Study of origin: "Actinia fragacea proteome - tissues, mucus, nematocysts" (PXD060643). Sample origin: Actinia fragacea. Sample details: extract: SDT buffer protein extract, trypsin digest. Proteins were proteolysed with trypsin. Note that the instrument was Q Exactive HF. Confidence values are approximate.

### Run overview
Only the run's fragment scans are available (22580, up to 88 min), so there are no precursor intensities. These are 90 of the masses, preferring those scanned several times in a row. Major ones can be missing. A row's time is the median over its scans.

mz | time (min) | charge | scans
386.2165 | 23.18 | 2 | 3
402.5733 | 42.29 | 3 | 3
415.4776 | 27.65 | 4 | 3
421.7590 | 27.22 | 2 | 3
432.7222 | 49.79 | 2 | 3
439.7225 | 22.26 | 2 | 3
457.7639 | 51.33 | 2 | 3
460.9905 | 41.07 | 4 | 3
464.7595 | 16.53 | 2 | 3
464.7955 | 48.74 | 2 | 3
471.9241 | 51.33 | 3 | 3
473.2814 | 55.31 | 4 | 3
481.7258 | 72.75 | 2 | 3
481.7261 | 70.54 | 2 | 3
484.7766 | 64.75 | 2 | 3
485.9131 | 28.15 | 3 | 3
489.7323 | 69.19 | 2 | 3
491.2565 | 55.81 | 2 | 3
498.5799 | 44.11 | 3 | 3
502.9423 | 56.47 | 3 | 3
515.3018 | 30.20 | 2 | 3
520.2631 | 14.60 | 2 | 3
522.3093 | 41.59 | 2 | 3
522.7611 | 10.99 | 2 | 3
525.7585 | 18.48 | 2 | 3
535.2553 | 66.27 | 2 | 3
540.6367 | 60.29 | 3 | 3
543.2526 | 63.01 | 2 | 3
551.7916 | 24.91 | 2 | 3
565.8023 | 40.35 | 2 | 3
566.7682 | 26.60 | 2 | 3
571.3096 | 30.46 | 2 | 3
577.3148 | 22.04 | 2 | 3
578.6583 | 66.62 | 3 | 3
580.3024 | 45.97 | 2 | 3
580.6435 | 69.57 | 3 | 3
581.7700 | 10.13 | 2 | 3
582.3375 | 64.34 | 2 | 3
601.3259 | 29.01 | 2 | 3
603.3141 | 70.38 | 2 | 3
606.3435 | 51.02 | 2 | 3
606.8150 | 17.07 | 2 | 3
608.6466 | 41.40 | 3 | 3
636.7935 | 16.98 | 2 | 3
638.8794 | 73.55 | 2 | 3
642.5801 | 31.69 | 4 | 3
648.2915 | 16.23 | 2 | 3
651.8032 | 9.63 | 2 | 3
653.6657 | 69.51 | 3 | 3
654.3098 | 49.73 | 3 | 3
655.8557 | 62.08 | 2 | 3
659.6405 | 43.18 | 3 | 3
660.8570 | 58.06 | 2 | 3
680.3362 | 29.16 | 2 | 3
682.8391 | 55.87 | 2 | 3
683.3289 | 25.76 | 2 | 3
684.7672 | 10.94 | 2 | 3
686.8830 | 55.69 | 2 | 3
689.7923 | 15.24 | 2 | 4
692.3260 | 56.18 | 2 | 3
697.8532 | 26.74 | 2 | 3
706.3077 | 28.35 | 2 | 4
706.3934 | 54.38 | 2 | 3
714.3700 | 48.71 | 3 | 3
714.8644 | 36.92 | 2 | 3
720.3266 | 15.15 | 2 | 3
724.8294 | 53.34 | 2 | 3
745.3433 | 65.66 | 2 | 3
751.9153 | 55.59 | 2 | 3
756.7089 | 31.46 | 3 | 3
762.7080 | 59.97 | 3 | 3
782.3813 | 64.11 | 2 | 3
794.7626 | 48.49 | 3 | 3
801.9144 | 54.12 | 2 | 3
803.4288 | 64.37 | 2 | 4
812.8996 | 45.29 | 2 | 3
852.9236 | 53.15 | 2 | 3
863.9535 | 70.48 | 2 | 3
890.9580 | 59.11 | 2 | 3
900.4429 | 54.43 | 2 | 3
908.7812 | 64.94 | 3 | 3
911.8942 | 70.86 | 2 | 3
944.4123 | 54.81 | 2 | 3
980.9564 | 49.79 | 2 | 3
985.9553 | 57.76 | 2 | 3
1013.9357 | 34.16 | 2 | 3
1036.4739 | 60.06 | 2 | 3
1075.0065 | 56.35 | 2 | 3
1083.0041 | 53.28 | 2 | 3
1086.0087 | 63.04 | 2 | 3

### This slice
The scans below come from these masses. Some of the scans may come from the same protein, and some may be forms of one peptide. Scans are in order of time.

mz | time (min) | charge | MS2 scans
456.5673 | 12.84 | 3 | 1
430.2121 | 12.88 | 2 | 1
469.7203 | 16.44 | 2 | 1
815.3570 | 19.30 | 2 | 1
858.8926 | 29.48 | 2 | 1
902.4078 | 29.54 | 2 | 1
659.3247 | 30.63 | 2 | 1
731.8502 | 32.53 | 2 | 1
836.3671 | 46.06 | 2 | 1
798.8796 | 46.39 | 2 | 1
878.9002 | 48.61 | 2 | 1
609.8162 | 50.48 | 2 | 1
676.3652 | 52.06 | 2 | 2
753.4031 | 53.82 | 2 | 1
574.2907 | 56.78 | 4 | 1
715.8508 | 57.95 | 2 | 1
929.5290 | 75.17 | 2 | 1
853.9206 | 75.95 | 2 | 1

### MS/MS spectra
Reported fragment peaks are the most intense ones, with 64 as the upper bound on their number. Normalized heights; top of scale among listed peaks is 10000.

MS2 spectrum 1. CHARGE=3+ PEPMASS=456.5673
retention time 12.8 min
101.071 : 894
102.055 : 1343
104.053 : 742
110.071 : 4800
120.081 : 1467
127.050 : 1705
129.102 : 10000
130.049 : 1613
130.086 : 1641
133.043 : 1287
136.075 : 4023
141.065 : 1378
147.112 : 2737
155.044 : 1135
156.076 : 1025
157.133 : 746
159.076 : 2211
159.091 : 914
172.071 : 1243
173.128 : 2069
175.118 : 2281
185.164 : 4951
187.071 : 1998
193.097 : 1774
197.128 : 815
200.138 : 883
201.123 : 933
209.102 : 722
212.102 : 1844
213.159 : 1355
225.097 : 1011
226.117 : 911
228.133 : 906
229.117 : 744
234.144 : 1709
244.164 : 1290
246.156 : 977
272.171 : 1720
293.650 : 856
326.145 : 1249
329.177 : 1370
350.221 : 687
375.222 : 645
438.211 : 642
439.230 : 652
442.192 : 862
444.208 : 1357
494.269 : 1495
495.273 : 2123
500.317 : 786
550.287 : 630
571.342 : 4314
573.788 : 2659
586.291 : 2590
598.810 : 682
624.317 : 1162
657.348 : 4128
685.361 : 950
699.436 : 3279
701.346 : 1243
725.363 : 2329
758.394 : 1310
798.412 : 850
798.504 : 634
Annotated peaks: [(657.348, "y_5"), (175.118, "y_1"), (272.171, "y_2"), (329.177, "y_5^2+"), (758.394, "y_6"), (133.043, "imm(C(cam))"), (172.071, "b_2"), (155.044, "b_2-NH3"), (598.810, "y_10^2+"), (550.287, "y_9^2+")]
Possible sequences: {"GNPNNLTPC[Carbamidomethyl]KPR": "probable"}

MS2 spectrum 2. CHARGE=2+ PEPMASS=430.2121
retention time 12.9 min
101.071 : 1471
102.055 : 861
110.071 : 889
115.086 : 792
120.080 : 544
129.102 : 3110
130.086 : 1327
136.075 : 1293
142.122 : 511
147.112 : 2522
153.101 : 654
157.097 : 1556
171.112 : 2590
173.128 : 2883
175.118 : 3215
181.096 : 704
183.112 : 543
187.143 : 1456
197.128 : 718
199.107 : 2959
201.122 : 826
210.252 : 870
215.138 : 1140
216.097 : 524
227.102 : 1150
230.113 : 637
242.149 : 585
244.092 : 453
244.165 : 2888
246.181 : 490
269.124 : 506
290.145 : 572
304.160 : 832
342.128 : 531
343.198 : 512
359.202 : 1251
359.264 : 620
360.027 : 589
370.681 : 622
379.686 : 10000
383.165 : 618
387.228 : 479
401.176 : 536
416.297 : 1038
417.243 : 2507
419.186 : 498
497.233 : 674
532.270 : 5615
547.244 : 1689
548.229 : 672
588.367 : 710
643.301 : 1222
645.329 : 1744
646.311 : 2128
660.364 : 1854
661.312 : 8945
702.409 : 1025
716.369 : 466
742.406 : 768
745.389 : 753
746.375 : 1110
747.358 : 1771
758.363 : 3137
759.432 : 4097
Annotated peaks: [(379.686, "y_6^2+"), (661.312, "y_5"), (175.118, "y_1"), (758.363, "y_6"), (199.107, "b_2"), (171.112, "a_2"), (643.301, "y_5-H2O"), (102.055, "imm(E)"), (181.096, "b_2-H2O"), (548.229, "y_4"), (370.681, "y_6-H2O^2+"), (290.145, "y_2"), (401.176, "y_3-H2O"), (419.186, "y_3")]
Possible sequences: {"TPLEEDR": "secure"}
Another precursor seems to contribute: VGNTQIVK, charge 2, m/z 429.76; its peaks: y_1 147.112, b_2 157.097, y_2 246.181, y_3 359.264, y_5 588.367, y_6 702.409, y_7 759.432

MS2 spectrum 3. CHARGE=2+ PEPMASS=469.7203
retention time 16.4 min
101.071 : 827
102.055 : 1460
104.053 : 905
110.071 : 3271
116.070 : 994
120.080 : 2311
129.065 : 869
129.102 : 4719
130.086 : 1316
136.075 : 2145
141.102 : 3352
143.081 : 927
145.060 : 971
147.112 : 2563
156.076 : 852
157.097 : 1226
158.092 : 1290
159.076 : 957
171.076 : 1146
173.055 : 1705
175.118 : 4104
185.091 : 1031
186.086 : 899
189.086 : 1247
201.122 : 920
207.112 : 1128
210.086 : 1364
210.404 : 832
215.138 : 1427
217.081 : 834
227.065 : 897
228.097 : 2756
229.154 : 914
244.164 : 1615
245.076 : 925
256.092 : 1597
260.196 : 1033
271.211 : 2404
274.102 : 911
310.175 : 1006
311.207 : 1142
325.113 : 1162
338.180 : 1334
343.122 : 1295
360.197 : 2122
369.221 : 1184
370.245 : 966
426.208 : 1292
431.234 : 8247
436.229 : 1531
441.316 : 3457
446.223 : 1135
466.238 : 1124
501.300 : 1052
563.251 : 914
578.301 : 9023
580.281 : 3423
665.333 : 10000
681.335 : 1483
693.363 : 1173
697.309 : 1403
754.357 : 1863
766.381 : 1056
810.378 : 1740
Annotated peaks: [(665.333, "y_6"), (578.301, "y_5"), (431.234, "y_4"), (175.118, "y_1"), (120.080, "imm(F)"), (360.197, "y_3"), (173.055, "b_2"), (256.092, "b_3-H2O"), (343.122, "b_4-H2O"), (158.092, "y_1-NH3"), (766.381, "y_7"), (145.060, "a_2"), (274.102, "b_3")]
Possible sequences: {"DGTSFANAR": "secure"}

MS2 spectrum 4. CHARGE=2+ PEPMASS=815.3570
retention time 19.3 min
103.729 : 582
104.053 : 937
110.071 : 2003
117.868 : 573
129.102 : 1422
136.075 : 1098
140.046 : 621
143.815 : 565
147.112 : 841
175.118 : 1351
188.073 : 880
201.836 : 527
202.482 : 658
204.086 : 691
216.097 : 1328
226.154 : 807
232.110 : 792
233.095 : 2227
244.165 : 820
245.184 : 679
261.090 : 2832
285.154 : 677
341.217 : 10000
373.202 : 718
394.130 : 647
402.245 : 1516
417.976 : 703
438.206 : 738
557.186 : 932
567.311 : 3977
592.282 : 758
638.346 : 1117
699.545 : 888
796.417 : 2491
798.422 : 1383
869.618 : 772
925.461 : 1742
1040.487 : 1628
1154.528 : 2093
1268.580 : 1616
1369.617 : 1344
Annotated peaks: [(341.217, "y_3"), (567.311, "y_5"), (261.090, "b_2"), (796.417, "y_8"), (233.095, "a_2"), (1154.528, "y_11"), (925.461, "y_9"), (1040.487, "y_10"), (1268.580, "y_12"), (129.102, "y_1-H2O"), (1369.617, "y_13"), (216.097, "int. TN"), (638.346, "y_6"), (104.053, "imm(M)"), (147.112, "y_1"), (244.165, "y_2"), (226.154, "y_2-H2O")]
Possible sequences: {"METNNDESAAPEPPK": "secure"}

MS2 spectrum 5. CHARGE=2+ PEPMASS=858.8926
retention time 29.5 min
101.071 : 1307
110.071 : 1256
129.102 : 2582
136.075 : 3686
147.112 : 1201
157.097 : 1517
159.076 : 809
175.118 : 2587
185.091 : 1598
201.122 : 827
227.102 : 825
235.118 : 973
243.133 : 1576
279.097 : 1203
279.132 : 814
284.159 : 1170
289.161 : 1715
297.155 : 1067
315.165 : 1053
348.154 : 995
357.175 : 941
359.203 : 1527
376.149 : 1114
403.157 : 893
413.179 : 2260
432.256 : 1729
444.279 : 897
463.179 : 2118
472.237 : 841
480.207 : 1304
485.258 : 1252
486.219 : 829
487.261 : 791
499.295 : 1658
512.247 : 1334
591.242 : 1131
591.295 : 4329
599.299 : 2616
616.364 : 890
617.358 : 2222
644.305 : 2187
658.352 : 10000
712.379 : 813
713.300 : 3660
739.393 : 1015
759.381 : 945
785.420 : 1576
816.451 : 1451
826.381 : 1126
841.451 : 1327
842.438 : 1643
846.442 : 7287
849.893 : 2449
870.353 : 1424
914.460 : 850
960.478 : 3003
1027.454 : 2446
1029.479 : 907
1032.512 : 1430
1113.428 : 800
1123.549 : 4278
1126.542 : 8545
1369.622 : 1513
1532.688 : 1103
Annotated peaks: [(1126.542, "y_10"), (136.075, "imm(Y)"), (175.118, "y_1"), (849.893, "prec-H2O^2+"), (463.179, "b_4"), (185.091, "b_2"), (785.420, "y_7"), (359.203, "y_3"), (157.097, "a_2"), (1369.622, "y_12"), (101.071, "imm(Q)"), (591.242, "b_5"), (376.149, "int. PYD"), (1532.688, "y_13"), (348.154, "b_3"), (1029.479, "y_9"), (914.460, "y_8"), (487.261, "y_4")]
Possible sequences: {"SPYDQPDEGLQQPSR": "secure"}

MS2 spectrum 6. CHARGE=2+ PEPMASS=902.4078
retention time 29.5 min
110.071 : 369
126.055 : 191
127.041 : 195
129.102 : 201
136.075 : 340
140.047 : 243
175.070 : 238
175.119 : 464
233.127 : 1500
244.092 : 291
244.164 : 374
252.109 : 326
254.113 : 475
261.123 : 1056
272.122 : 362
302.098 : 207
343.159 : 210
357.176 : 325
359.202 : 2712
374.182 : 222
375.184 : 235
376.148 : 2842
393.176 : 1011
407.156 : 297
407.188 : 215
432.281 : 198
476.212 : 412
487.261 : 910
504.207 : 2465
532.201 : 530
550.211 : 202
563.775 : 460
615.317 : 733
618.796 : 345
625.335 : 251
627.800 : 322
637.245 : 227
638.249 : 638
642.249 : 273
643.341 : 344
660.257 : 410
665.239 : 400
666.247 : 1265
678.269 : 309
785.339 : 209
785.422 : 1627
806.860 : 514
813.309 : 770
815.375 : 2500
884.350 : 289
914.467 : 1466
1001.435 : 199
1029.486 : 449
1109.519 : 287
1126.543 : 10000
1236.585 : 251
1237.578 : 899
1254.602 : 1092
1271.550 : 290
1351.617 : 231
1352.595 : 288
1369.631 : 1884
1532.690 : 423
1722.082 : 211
Relative to scan 5, this peptide measures about 87.03 Da heavier. Shared peaks include that scan's y_3, y_4, y_7, y_8, y_9, y_10, y_12 and y_13. Moved by the same mass: that scan's b_2 to 272.122 (b_3 here), b_4 to 550.211 (b_5 here), b_5 to 678.269 (b_6 here).
Annotated peaks: [(1126.543, "y_10"), (376.148, "int. PYD"), (359.202, "y_3"), (815.375, "y_14^2+"), (504.207, "int. PYDQ"), (1369.631, "y_12"), (785.422, "y_7"), (233.127, "int. PY-CO"), (914.467, "y_8"), (1254.602, "y_11"), (261.123, "int. PY"), (487.261, "y_4"), (1237.578, "y_11-NH3"), (615.317, "y_5"), (532.201, "b_5-H2O"), (806.860, "y_14-NH3^2+"), (254.113, "b_3-H2O"), (175.119, "y_1"), (563.775, "y_10^2+"), (1029.486, "y_9"), (1532.690, "y_13"), (660.257, "b_6-H2O"), (272.122, "b_3"), (618.796, "y_11-H2O^2+"), (136.075, "imm(Y)"), (627.800, "y_11^2+"), (678.269, "b_6"), (407.156, "int. YDQ"), (244.092, "int. DQ"), (1352.595, "y_12-NH3"), (1109.519, "y_10-NH3"), (1236.585, "y_11-H2O"), (175.070, "b_2"), (1351.617, "y_12-H2O"), (302.098, "int. DEG"), (550.211, "b_5")]
Possible sequences: {"SSPYDQPDEGLQQPSR": "secure"}

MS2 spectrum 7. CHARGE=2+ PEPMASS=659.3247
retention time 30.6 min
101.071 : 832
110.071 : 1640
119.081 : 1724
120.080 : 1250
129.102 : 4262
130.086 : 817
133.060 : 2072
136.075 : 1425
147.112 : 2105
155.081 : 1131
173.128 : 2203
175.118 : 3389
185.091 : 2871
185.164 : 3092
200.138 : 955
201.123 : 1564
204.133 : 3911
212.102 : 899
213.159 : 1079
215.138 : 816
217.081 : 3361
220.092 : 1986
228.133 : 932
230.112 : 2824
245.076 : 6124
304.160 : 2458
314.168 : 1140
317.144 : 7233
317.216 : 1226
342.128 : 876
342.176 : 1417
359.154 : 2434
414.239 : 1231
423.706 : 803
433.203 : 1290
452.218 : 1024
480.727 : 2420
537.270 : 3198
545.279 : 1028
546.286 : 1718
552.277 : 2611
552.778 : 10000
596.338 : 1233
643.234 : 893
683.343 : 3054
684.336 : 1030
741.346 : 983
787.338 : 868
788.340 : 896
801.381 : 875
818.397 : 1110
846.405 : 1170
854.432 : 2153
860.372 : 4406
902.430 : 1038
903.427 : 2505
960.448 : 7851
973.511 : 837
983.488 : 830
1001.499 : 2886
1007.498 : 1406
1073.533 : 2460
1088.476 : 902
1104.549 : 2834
Annotated peaks: [(317.144, "y_3"), (1001.499, "b_10"), (173.128, "a_2"), (854.432, "b_9"), (133.060, "y_1"), (220.092, "y_2"), (110.071, "imm(H)"), (201.123, "b_2"), (120.080, "imm(F)"), (741.346, "b_8"), (973.511, "a_10"), (983.488, "b_10-H2O")]
Possible sequences: {"VTSTGHTGLFPSN": "secure"}

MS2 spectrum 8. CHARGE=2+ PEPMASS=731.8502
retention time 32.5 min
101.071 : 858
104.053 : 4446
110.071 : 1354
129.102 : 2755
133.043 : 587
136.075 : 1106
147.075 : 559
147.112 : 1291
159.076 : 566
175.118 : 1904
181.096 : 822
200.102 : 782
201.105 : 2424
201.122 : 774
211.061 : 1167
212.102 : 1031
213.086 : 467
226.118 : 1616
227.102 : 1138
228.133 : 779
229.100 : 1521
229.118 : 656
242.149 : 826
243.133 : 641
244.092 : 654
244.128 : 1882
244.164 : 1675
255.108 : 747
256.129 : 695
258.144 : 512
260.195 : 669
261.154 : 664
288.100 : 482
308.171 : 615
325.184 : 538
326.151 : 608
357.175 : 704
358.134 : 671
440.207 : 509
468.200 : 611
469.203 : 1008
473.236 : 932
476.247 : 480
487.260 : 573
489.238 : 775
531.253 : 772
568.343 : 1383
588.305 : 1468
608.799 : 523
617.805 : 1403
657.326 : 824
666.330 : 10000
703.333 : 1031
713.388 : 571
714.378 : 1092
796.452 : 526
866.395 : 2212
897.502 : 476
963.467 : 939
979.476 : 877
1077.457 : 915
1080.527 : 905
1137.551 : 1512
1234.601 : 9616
Annotated peaks: [(666.330, "y_12^2+"), (1234.601, "y_11"), (104.053, "imm(M)"), (201.105, "a_2"), (866.395, "y_7"), (175.118, "y_1"), (229.100, "b_2"), (1137.551, "y_10"), (588.305, "y_5"), (617.805, "y_11^2+"), (136.075, "imm(Y)"), (212.102, "int. NP"), (703.333, "y_6"), (1080.527, "y_9"), (979.476, "y_8"), (657.326, "y_12-H2O^2+"), (256.129, "int. PGT"), (326.151, "b_3"), (487.260, "y_4"), (159.076, "int. GT"), (608.799, "y_11-H2O^2+")]
Possible sequences: {"MPPGTIYDTTNPR": "secure"}

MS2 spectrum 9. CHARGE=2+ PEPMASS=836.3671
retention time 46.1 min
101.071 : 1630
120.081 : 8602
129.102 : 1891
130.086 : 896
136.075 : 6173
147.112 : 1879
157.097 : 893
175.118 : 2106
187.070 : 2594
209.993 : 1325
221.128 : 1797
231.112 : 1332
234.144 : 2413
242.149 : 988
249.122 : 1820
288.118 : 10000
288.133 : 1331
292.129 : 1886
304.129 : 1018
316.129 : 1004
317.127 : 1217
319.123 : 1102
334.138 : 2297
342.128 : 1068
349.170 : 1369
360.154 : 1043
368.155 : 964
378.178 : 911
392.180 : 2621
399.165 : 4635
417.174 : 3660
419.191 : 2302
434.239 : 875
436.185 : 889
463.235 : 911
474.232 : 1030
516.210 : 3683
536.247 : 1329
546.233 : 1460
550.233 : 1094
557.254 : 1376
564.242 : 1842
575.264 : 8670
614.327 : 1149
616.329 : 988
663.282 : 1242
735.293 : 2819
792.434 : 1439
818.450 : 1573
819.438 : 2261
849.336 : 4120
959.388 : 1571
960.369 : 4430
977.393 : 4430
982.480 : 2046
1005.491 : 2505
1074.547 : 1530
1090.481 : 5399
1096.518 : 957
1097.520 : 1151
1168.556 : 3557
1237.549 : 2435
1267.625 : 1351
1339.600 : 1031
Annotated peaks: [(575.264, "y_5"), (120.081, "imm(F)"), (1090.481, "y_9"), (960.369, "y_8-NH3"), (977.393, "y_8"), (849.336, "y_7"), (417.174, "b_4-H2O"), (735.293, "y_6"), (187.070, "b_2"), (1237.549, "y_10"), (234.144, "y_2"), (334.138, "b_3"), (129.102, "y_1-H2O"), (147.112, "y_1"), (564.242, "b_5-H2O"), (249.122, "int. FT"), (221.128, "int. FT-CO"), (101.071, "imm(Q)"), (959.388, "y_8-H2O"), (557.254, "y_5-H2O"), (349.170, "y_3"), (231.112, "int. FT-H2O"), (342.128, "int. PED"), (316.129, "b_3-H2O"), (242.149, "int. IQ"), (130.086, "y_1-NH3")]
Possible sequences: {"EGFTFIQNC[Carbamidomethyl]PEDSK": "secure"}

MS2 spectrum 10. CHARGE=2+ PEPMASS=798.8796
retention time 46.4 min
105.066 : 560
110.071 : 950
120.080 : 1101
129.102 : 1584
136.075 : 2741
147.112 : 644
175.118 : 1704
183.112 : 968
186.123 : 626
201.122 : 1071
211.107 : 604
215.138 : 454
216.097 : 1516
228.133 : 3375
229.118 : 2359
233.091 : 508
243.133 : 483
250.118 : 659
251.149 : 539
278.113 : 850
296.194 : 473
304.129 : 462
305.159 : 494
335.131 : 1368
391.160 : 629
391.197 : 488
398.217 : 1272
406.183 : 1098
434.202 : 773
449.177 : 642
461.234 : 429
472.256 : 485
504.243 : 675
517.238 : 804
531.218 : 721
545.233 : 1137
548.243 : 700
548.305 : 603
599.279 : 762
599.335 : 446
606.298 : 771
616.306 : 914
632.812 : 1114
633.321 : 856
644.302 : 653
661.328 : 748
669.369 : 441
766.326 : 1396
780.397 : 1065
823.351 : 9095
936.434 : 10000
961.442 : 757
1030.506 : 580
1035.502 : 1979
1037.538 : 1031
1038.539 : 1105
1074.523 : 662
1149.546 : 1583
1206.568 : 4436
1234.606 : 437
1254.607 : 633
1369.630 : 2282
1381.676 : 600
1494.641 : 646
Annotated peaks: [(936.434, "y_8"), (823.351, "y_7"), (1206.568, "y_11"), (228.133, "b_2"), (136.075, "imm(Y)"), (1369.630, "y_12"), (1035.502, "y_9"), (175.118, "y_1"), (1149.546, "y_10"), (766.326, "y_6"), (335.131, "int. NYG"), (545.233, "b_5-NH3"), (406.183, "y_3"), (201.122, "int. TV"), (183.112, "int. TV-H2O"), (278.113, "int. NY"), (434.202, "int. YGNV"), (606.298, "y_5"), (661.328, "b_6"), (250.118, "int. NY-CO"), (644.302, "b_6-NH3"), (449.177, "int. NYGN"), (211.107, "b_2-NH3"), (391.197, "b_3")]
Possible sequences: {"INYGNVLGC[Carbamidomethyl]TVAC[Carbamidomethyl]R": "probable"}

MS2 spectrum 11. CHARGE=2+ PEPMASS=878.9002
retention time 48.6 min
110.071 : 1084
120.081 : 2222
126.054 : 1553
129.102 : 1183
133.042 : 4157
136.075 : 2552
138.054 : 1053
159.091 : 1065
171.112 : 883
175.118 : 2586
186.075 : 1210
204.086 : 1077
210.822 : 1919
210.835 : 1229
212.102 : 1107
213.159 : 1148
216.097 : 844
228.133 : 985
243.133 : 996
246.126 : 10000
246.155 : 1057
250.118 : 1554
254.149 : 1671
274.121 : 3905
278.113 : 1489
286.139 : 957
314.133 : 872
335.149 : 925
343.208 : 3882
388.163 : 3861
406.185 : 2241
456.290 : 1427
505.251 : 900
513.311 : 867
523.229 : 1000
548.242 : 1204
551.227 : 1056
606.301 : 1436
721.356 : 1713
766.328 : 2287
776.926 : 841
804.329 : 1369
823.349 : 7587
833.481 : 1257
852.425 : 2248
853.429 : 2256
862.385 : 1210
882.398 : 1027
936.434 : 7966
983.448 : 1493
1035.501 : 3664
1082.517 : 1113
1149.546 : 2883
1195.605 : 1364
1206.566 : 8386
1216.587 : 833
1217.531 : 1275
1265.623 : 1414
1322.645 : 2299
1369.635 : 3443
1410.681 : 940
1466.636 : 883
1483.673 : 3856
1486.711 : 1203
Compared with scan 10, this peptide measures about 160.04 Da heavier. Shared peaks include that scan's y_5, y_6, y_7, y_8, y_9, y_10, y_11 and y_12. Moved by the same mass: that scan's b_3 to 551.227 (b_4 here).
Annotated peaks: [(246.126, "a_2"), (1206.566, "y_11"), (936.434, "y_8"), (823.349, "y_7"), (133.042, "a_1"), (274.121, "b_2"), (388.163, "b_3"), (1483.673, "y_13"), (1035.501, "y_9"), (1369.635, "y_12"), (1149.546, "y_10"), (175.118, "y_1"), (136.075, "imm(Y)"), (766.328, "y_6"), (406.185, "y_3"), (250.118, "int. NY-CO"), (278.113, "int. NY"), (606.301, "y_5"), (804.329, "b_7-NH3"), (213.159, "int. VL"), (551.227, "b_4"), (523.229, "a_4"), (228.133, "int. IN"), (335.149, "y_2"), (505.251, "y_4"), (171.112, "int. LG"), (1466.636, "y_13-NH3")]
Possible sequences: {"C[Carbamidomethyl]INYGNVLGC[Carbamidomethyl]TVAC[Carbamidomethyl]R": "secure"}

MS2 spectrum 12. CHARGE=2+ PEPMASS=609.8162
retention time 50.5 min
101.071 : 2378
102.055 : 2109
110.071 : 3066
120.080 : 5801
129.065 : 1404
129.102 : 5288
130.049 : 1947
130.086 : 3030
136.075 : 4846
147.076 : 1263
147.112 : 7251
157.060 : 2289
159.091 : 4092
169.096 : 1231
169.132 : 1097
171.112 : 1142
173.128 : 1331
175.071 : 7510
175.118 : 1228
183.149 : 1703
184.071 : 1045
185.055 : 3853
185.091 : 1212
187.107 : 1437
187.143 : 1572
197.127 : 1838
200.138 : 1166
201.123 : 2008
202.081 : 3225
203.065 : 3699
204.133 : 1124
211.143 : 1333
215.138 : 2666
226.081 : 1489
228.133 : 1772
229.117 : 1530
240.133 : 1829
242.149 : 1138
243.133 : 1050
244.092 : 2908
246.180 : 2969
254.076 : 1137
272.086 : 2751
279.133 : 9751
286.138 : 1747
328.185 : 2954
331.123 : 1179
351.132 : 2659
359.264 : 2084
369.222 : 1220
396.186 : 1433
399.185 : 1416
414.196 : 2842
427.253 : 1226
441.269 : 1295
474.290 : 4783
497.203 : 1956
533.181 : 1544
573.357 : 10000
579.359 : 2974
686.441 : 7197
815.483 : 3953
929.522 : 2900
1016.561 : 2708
Annotated peaks: [(573.357, "y_5"), (175.071, "a_2"), (147.112, "y_1"), (686.441, "y_6"), (129.102, "y_1-H2O"), (474.290, "y_4"), (815.483, "y_7"), (185.055, "b_2-H2O"), (203.065, "b_2"), (130.086, "y_1-NH3"), (246.180, "y_2"), (328.185, "int. IVD"), (929.522, "y_8"), (272.086, "b_3-H2O"), (1016.561, "y_9"), (102.055, "imm(E)"), (359.264, "y_3"), (533.181, "b_5"), (441.269, "int. IVDL"), (427.253, "int. VDLV"), (331.123, "int. SNE")]
Possible sequences: {"DSSNEIVDLVK": "secure"}

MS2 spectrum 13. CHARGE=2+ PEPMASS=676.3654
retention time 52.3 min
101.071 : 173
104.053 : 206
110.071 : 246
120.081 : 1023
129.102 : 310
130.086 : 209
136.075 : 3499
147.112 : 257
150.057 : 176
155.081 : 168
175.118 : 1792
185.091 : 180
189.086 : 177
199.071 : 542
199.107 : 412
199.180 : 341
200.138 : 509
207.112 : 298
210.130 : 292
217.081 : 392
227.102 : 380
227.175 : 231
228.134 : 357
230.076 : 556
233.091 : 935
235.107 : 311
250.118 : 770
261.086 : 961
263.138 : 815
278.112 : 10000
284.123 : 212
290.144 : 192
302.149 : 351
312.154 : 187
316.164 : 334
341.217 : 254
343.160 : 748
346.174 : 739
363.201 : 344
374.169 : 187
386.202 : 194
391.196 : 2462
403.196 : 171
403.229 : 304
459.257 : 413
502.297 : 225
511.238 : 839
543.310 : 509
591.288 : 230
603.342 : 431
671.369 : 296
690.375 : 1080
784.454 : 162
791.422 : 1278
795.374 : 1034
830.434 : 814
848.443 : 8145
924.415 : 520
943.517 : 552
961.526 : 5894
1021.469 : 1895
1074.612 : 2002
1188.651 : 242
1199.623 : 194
Annotated peaks: [(278.112, "b_2"), (848.443, "y_8"), (961.526, "y_9"), (136.075, "imm(Y)"), (391.196, "b_3"), (1074.612, "y_10"), (175.118, "y_1"), (791.422, "y_7"), (690.375, "y_6"), (261.086, "b_2-NH3"), (830.434, "y_8-H2O"), (250.118, "a_2"), (943.517, "y_9-H2O"), (200.138, "int. NI-CO"), (603.342, "y_5"), (228.134, "int. NI"), (363.201, "a_3"), (199.180, "int. IL-CO"), (403.229, "y_3"), (341.217, "int. NIL"), (1188.651, "y_11"), (227.175, "int. IL"), (502.297, "y_4"), (386.202, "y_3-NH3"), (290.144, "y_2"), (374.169, "b_3-NH3"), (189.086, "int. TS")]
Possible sequences: {"YNILGTSTVLDR": "secure"}

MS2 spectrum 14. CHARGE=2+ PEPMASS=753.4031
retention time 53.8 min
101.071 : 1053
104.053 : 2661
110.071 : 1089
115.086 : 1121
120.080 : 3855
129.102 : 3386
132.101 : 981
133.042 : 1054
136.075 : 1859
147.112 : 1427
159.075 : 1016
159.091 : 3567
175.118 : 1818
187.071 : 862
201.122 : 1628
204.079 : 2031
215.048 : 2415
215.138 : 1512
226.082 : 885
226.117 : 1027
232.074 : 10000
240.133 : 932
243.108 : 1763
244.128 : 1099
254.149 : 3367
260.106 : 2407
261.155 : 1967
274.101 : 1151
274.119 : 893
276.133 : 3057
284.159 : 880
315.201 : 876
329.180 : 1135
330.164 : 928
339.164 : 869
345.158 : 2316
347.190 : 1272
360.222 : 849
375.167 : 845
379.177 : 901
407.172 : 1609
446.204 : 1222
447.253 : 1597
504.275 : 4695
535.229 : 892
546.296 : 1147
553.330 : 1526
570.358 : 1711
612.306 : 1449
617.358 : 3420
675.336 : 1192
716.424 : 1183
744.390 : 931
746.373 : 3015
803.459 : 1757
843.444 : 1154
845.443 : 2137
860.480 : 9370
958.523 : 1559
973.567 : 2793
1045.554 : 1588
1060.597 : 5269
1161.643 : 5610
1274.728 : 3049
Annotated peaks: [(232.074, "b_2"), (860.480, "y_9"), (1161.643, "y_12"), (1060.597, "y_11"), (504.275, "y_5"), (617.358, "y_6"), (129.102, "y_1-H2O"), (1274.728, "y_13"), (973.567, "y_10"), (345.158, "b_3"), (204.079, "a_2"), (261.155, "y_2"), (803.459, "y_8"), (201.122, "int. SL"), (447.253, "y_4"), (215.138, "int. LT"), (147.112, "y_1"), (446.204, "b_4"), (716.424, "y_7"), (843.444, "y_9-NH3"), (244.128, "y_2-NH3"), (133.042, "imm(C(cam))"), (744.390, "prec-H2O^2+"), (274.119, "int. C[Carbamidomethyl]L"), (360.222, "y_3"), (375.167, "int. C[Carbamidomethyl]LT")]
Possible sequences: {"AC[Carbamidomethyl]LTSLGSVIGSVNK": "favoured"}

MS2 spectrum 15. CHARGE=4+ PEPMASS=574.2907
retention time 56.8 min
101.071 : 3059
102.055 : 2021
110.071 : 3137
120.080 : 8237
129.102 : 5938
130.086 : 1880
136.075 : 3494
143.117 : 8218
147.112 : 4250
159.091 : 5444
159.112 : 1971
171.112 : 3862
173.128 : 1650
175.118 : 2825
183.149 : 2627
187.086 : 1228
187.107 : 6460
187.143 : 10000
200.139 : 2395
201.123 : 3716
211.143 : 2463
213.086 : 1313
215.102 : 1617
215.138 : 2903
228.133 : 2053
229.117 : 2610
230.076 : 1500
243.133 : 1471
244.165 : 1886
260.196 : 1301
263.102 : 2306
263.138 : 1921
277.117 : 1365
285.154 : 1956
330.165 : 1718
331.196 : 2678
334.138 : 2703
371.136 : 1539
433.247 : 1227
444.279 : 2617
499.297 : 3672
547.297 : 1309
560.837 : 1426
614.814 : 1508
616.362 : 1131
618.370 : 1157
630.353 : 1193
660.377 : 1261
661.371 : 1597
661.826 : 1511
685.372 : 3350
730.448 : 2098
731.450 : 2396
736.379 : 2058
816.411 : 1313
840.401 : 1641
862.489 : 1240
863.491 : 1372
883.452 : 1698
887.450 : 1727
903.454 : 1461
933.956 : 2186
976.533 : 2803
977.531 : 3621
Annotated peaks: [(187.143, "a_2"), (120.080, "imm(F)"), (129.102, "y_1-H2O"), (147.112, "y_1"), (136.075, "imm(Y)"), (110.071, "imm(H)"), (215.138, "b_2"), (331.196, "y_3"), (102.055, "imm(E)"), (130.086, "y_1-NH3"), (330.165, "b_3"), (840.401, "y_14^2+"), (661.826, "y_11^2+")]
Possible sequences: {"TIDVSVEEVFSHTMKPYPSK": "probable"}

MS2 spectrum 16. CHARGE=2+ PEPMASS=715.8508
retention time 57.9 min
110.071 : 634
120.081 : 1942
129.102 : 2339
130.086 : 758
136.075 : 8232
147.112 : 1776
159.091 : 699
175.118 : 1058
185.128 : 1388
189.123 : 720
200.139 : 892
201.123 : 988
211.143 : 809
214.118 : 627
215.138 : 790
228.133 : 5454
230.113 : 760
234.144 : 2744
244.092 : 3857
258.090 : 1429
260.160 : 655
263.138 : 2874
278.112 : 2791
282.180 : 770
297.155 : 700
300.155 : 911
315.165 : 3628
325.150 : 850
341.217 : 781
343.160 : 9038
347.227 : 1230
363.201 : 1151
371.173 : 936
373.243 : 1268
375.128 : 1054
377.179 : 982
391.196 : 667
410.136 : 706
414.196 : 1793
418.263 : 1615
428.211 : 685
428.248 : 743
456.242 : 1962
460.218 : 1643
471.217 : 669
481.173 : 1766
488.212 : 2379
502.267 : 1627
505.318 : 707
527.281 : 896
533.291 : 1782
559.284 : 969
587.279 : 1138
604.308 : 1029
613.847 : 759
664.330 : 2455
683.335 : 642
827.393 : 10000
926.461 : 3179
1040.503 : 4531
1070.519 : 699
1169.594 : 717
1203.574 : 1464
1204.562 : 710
Annotated peaks: [(827.393, "y_7"), (136.075, "imm(Y)"), (228.133, "b_3"), (1040.503, "y_9"), (926.461, "y_8"), (263.138, "int. VY"), (278.112, "int. YN"), (234.144, "y_2"), (664.330, "y_6"), (488.212, "b_5-NH3"), (129.102, "y_1-H2O"), (414.196, "y_7^2+"), (533.291, "y_5"), (147.112, "y_1"), (481.173, "int. YMDA"), (418.263, "y_4"), (1203.574, "y_10"), (185.128, "int. AI"), (347.227, "y_3"), (363.201, "a_4"), (587.279, "b_6-NH3"), (604.308, "b_6"), (201.123, "int. IS"), (377.179, "int. YNV"), (300.155, "int. DAI"), (200.139, "a_3"), (130.086, "y_1-NH3"), (410.136, "int. YMD"), (391.196, "b_4"), (214.118, "int. NV")]
Possible sequences: {"GGLYNVYMDAISK": "secure"}

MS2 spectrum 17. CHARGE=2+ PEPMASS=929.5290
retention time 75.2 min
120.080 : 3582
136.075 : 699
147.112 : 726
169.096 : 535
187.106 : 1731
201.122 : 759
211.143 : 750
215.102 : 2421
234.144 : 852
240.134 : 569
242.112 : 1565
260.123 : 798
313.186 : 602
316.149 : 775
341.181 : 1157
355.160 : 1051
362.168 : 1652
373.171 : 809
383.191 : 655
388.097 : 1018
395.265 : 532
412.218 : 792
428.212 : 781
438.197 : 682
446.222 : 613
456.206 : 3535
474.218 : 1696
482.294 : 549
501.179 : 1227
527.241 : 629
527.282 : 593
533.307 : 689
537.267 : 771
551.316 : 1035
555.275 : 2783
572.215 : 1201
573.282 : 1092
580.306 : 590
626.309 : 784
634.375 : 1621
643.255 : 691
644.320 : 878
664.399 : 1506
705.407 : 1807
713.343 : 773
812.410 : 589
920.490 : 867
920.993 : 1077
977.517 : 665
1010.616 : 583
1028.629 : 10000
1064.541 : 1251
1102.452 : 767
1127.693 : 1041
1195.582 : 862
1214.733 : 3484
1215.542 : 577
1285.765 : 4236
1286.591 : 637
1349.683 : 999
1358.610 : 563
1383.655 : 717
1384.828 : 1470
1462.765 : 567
Annotated peaks: [(1028.629, "y_10"), (1285.765, "y_13"), (456.206, "b_5-H2O"), (1214.733, "y_12"), (555.275, "b_6-H2O"), (215.102, "b_2"), (705.407, "y_7"), (187.106, "a_2"), (474.218, "b_5"), (634.375, "y_6"), (242.112, "int. TGT-H2O"), (1384.828, "y_14"), (573.282, "b_6"), (355.160, "b_4-H2O"), (1127.693, "y_11"), (644.320, "b_7"), (234.144, "y_2"), (373.171, "b_4"), (260.123, "int. TGT"), (626.309, "b_7-H2O"), (316.149, "b_3"), (713.343, "b_8-H2O"), (201.122, "int. VT"), (211.143, "int. PL"), (147.112, "y_1"), (446.222, "a_5"), (812.410, "b_9-H2O"), (1010.616, "y_10-H2O"), (482.294, "int. PLIAS"), (395.265, "int. PLIA")]
Possible sequences: {"DVTGTVASVPLIASSIISK": "secure"}

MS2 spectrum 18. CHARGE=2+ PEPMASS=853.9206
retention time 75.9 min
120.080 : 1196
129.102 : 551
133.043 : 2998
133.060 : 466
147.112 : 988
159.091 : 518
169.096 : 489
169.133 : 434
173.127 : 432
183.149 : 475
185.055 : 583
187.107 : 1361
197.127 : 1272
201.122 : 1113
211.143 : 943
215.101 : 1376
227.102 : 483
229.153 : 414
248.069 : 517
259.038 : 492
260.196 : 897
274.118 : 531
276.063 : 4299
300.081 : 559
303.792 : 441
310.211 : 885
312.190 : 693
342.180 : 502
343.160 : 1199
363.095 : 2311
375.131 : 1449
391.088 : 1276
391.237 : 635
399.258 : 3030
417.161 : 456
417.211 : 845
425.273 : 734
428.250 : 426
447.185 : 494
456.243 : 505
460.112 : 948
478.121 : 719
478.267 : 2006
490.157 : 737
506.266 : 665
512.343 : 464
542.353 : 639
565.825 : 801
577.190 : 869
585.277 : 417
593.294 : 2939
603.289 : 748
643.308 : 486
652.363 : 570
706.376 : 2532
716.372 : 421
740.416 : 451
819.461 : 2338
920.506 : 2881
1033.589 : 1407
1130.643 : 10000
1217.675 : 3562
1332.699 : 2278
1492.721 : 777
Annotated peaks: [(1130.643, "y_10"), (276.063, "int. DC[Carbamidomethyl]"), (1217.675, "y_11"), (133.043, "imm(C(cam))"), (593.294, "y_5"), (920.506, "y_8"), (706.376, "y_6"), (819.461, "y_7"), (363.095, "int. C[Carbamidomethyl]DS"), (1332.699, "y_12"), (478.267, "y_4"), (375.131, "b_3"), (1033.589, "y_9"), (215.101, "b_2"), (187.107, "a_2"), (391.088, "int. DC[Carbamidomethyl]D"), (147.112, "y_1"), (211.143, "int. PL"), (260.196, "y_2"), (577.190, "b_5"), (565.825, "y_10^2+"), (1492.721, "y_13"), (490.157, "b_4"), (425.273, "int. PLTL"), (478.121, "int. DC[Carbamidomethyl]DS"), (312.190, "int. PLT"), (391.237, "y_3"), (129.102, "y_1-H2O"), (248.069, "int. DC[Carbamidomethyl]-CO"), (447.185, "int. IDSM"), (183.149, "int. PL-CO")]
Possible sequences: {"VDC[Carbamidomethyl]DSPLTLIDSMLK": "secure"}

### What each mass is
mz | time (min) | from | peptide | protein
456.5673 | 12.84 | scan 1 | GNPNNLTPC[Carbamidomethyl]KPR | Sushi, von Willebrand factor type A, EGF and pentraxin domain-containing protein 1-like (A0A6P8ID34)
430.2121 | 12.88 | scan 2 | TPLEEDR | Trichohyalin-like isoform X1 (A0A6P8IMB6)
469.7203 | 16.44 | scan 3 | DGTSFANAR | Dolichyl-diphosphooligosaccharide--protein glycosyltransferase subunit 1 (A0A6P8HEY9)
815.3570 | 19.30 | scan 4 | METNNDESAAPEPPK | Heterogeneous nuclear ribonucleoprotein U-like protein 1 (A0A6P8IS67)
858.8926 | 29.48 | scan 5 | SPYDQPDEGLQQPSR | Trichohyalin-like isoform X1 (A0A6P8IMB6)
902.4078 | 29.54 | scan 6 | SSPYDQPDEGLQQPSR | Trichohyalin-like isoform X1 (A0A6P8IMB6)
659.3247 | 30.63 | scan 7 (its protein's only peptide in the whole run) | VTSTGHTGLFPSN | Growth factor receptor-bound protein 2-like (A0A6P8HEP0) (rests on one peptide)
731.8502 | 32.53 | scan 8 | MPPGTIYDTTNPR | Sushi, von Willebrand factor type A, EGF and pentraxin domain-containing protein 1-like (A0A6P8ID34)
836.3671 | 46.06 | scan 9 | EGFTFIQNC[Carbamidomethyl]PEDSK | Heterogeneous nuclear ribonucleoprotein U-like protein 1 (A0A6P8IS67)
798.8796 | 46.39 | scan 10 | INYGNVLGC[Carbamidomethyl]TVAC[Carbamidomethyl]R | Sushi, von Willebrand factor type A, EGF and pentraxin domain-containing protein 1-like (A0A6P8ID34)
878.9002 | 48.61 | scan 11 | C[Carbamidomethyl]INYGNVLGC[Carbamidomethyl]TVAC[Carbamidomethyl]R | Sushi, von Willebrand factor type A, EGF and pentraxin domain-containing protein 1-like (A0A6P8ID34)
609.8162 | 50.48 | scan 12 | DSSNEIVDLVK | Prominin-1-A-like isoform X1 (A0A6P8HTV5)
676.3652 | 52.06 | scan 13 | YNILGTSTVLDR | Heterogeneous nuclear ribonucleoprotein U-like protein 1 (A0A6P8IS67)
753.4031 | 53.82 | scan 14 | AC[Carbamidomethyl]LTSLGSVIGSVNK (uncertain) | -
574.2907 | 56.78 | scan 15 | TIDVSVEEVFSHTMKPYPSK | Dolichyl-diphosphooligosaccharide--protein glycosyltransferase subunit 1 (A0A6P8HEY9)
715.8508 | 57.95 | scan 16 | GGLYNVYMDAISK | Dolichyl-diphosphooligosaccharide--protein glycosyltransferase subunit 1 (A0A6P8HEY9)
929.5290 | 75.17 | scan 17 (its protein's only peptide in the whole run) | DVTGTVASVPLIASSIISK | Thymidine phosphorylase (A0A6P8HJD7) (rests on one peptide)
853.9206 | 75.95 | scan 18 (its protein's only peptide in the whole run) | VDC[Carbamidomethyl]DSPLTLIDSMLK | Acid sphingomyelinase-like phosphodiesterase 3a isoform X1 (A0A6P8H8R7) (rests on one peptide)

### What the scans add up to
- Scans 1, 8, 10 and 11: 4 peptides of Sushi, von Willebrand factor type A, EGF and pentraxin domain-containing protein 1-like (LOC116298780, A0A6P8ID34, Actinia tenebrosa). These scans cover residues 332-343, 517-529 and 742-756 of its 2632 residues.
- Scans 2, 5 and 6: 3 peptides of Trichohyalin-like isoform X1 (LOC116302387, A0A6P8IMB6, Actinia tenebrosa). These scans cover residues 1461-1467 and 2263-2278 of its 2645 residues.
- Scans 3, 15 and 16: 3 peptides of Dolichyl-diphosphooligosaccharide--protein glycosyltransferase subunit 1 (LOC116290634, A0A6P8HEY9, Actinia tenebrosa). These scans cover residues 124-143, 486-498 and 504-512 of its 603 residues.
- Scans 4, 9 and 13: 3 peptides of Heterogeneous nuclear ribonucleoprotein U-like protein 1 (LOC116303734, A0A6P8IS67, Actinia tenebrosa). These scans cover residues 121-135, 393-406 and 448-459 of its 842 residues.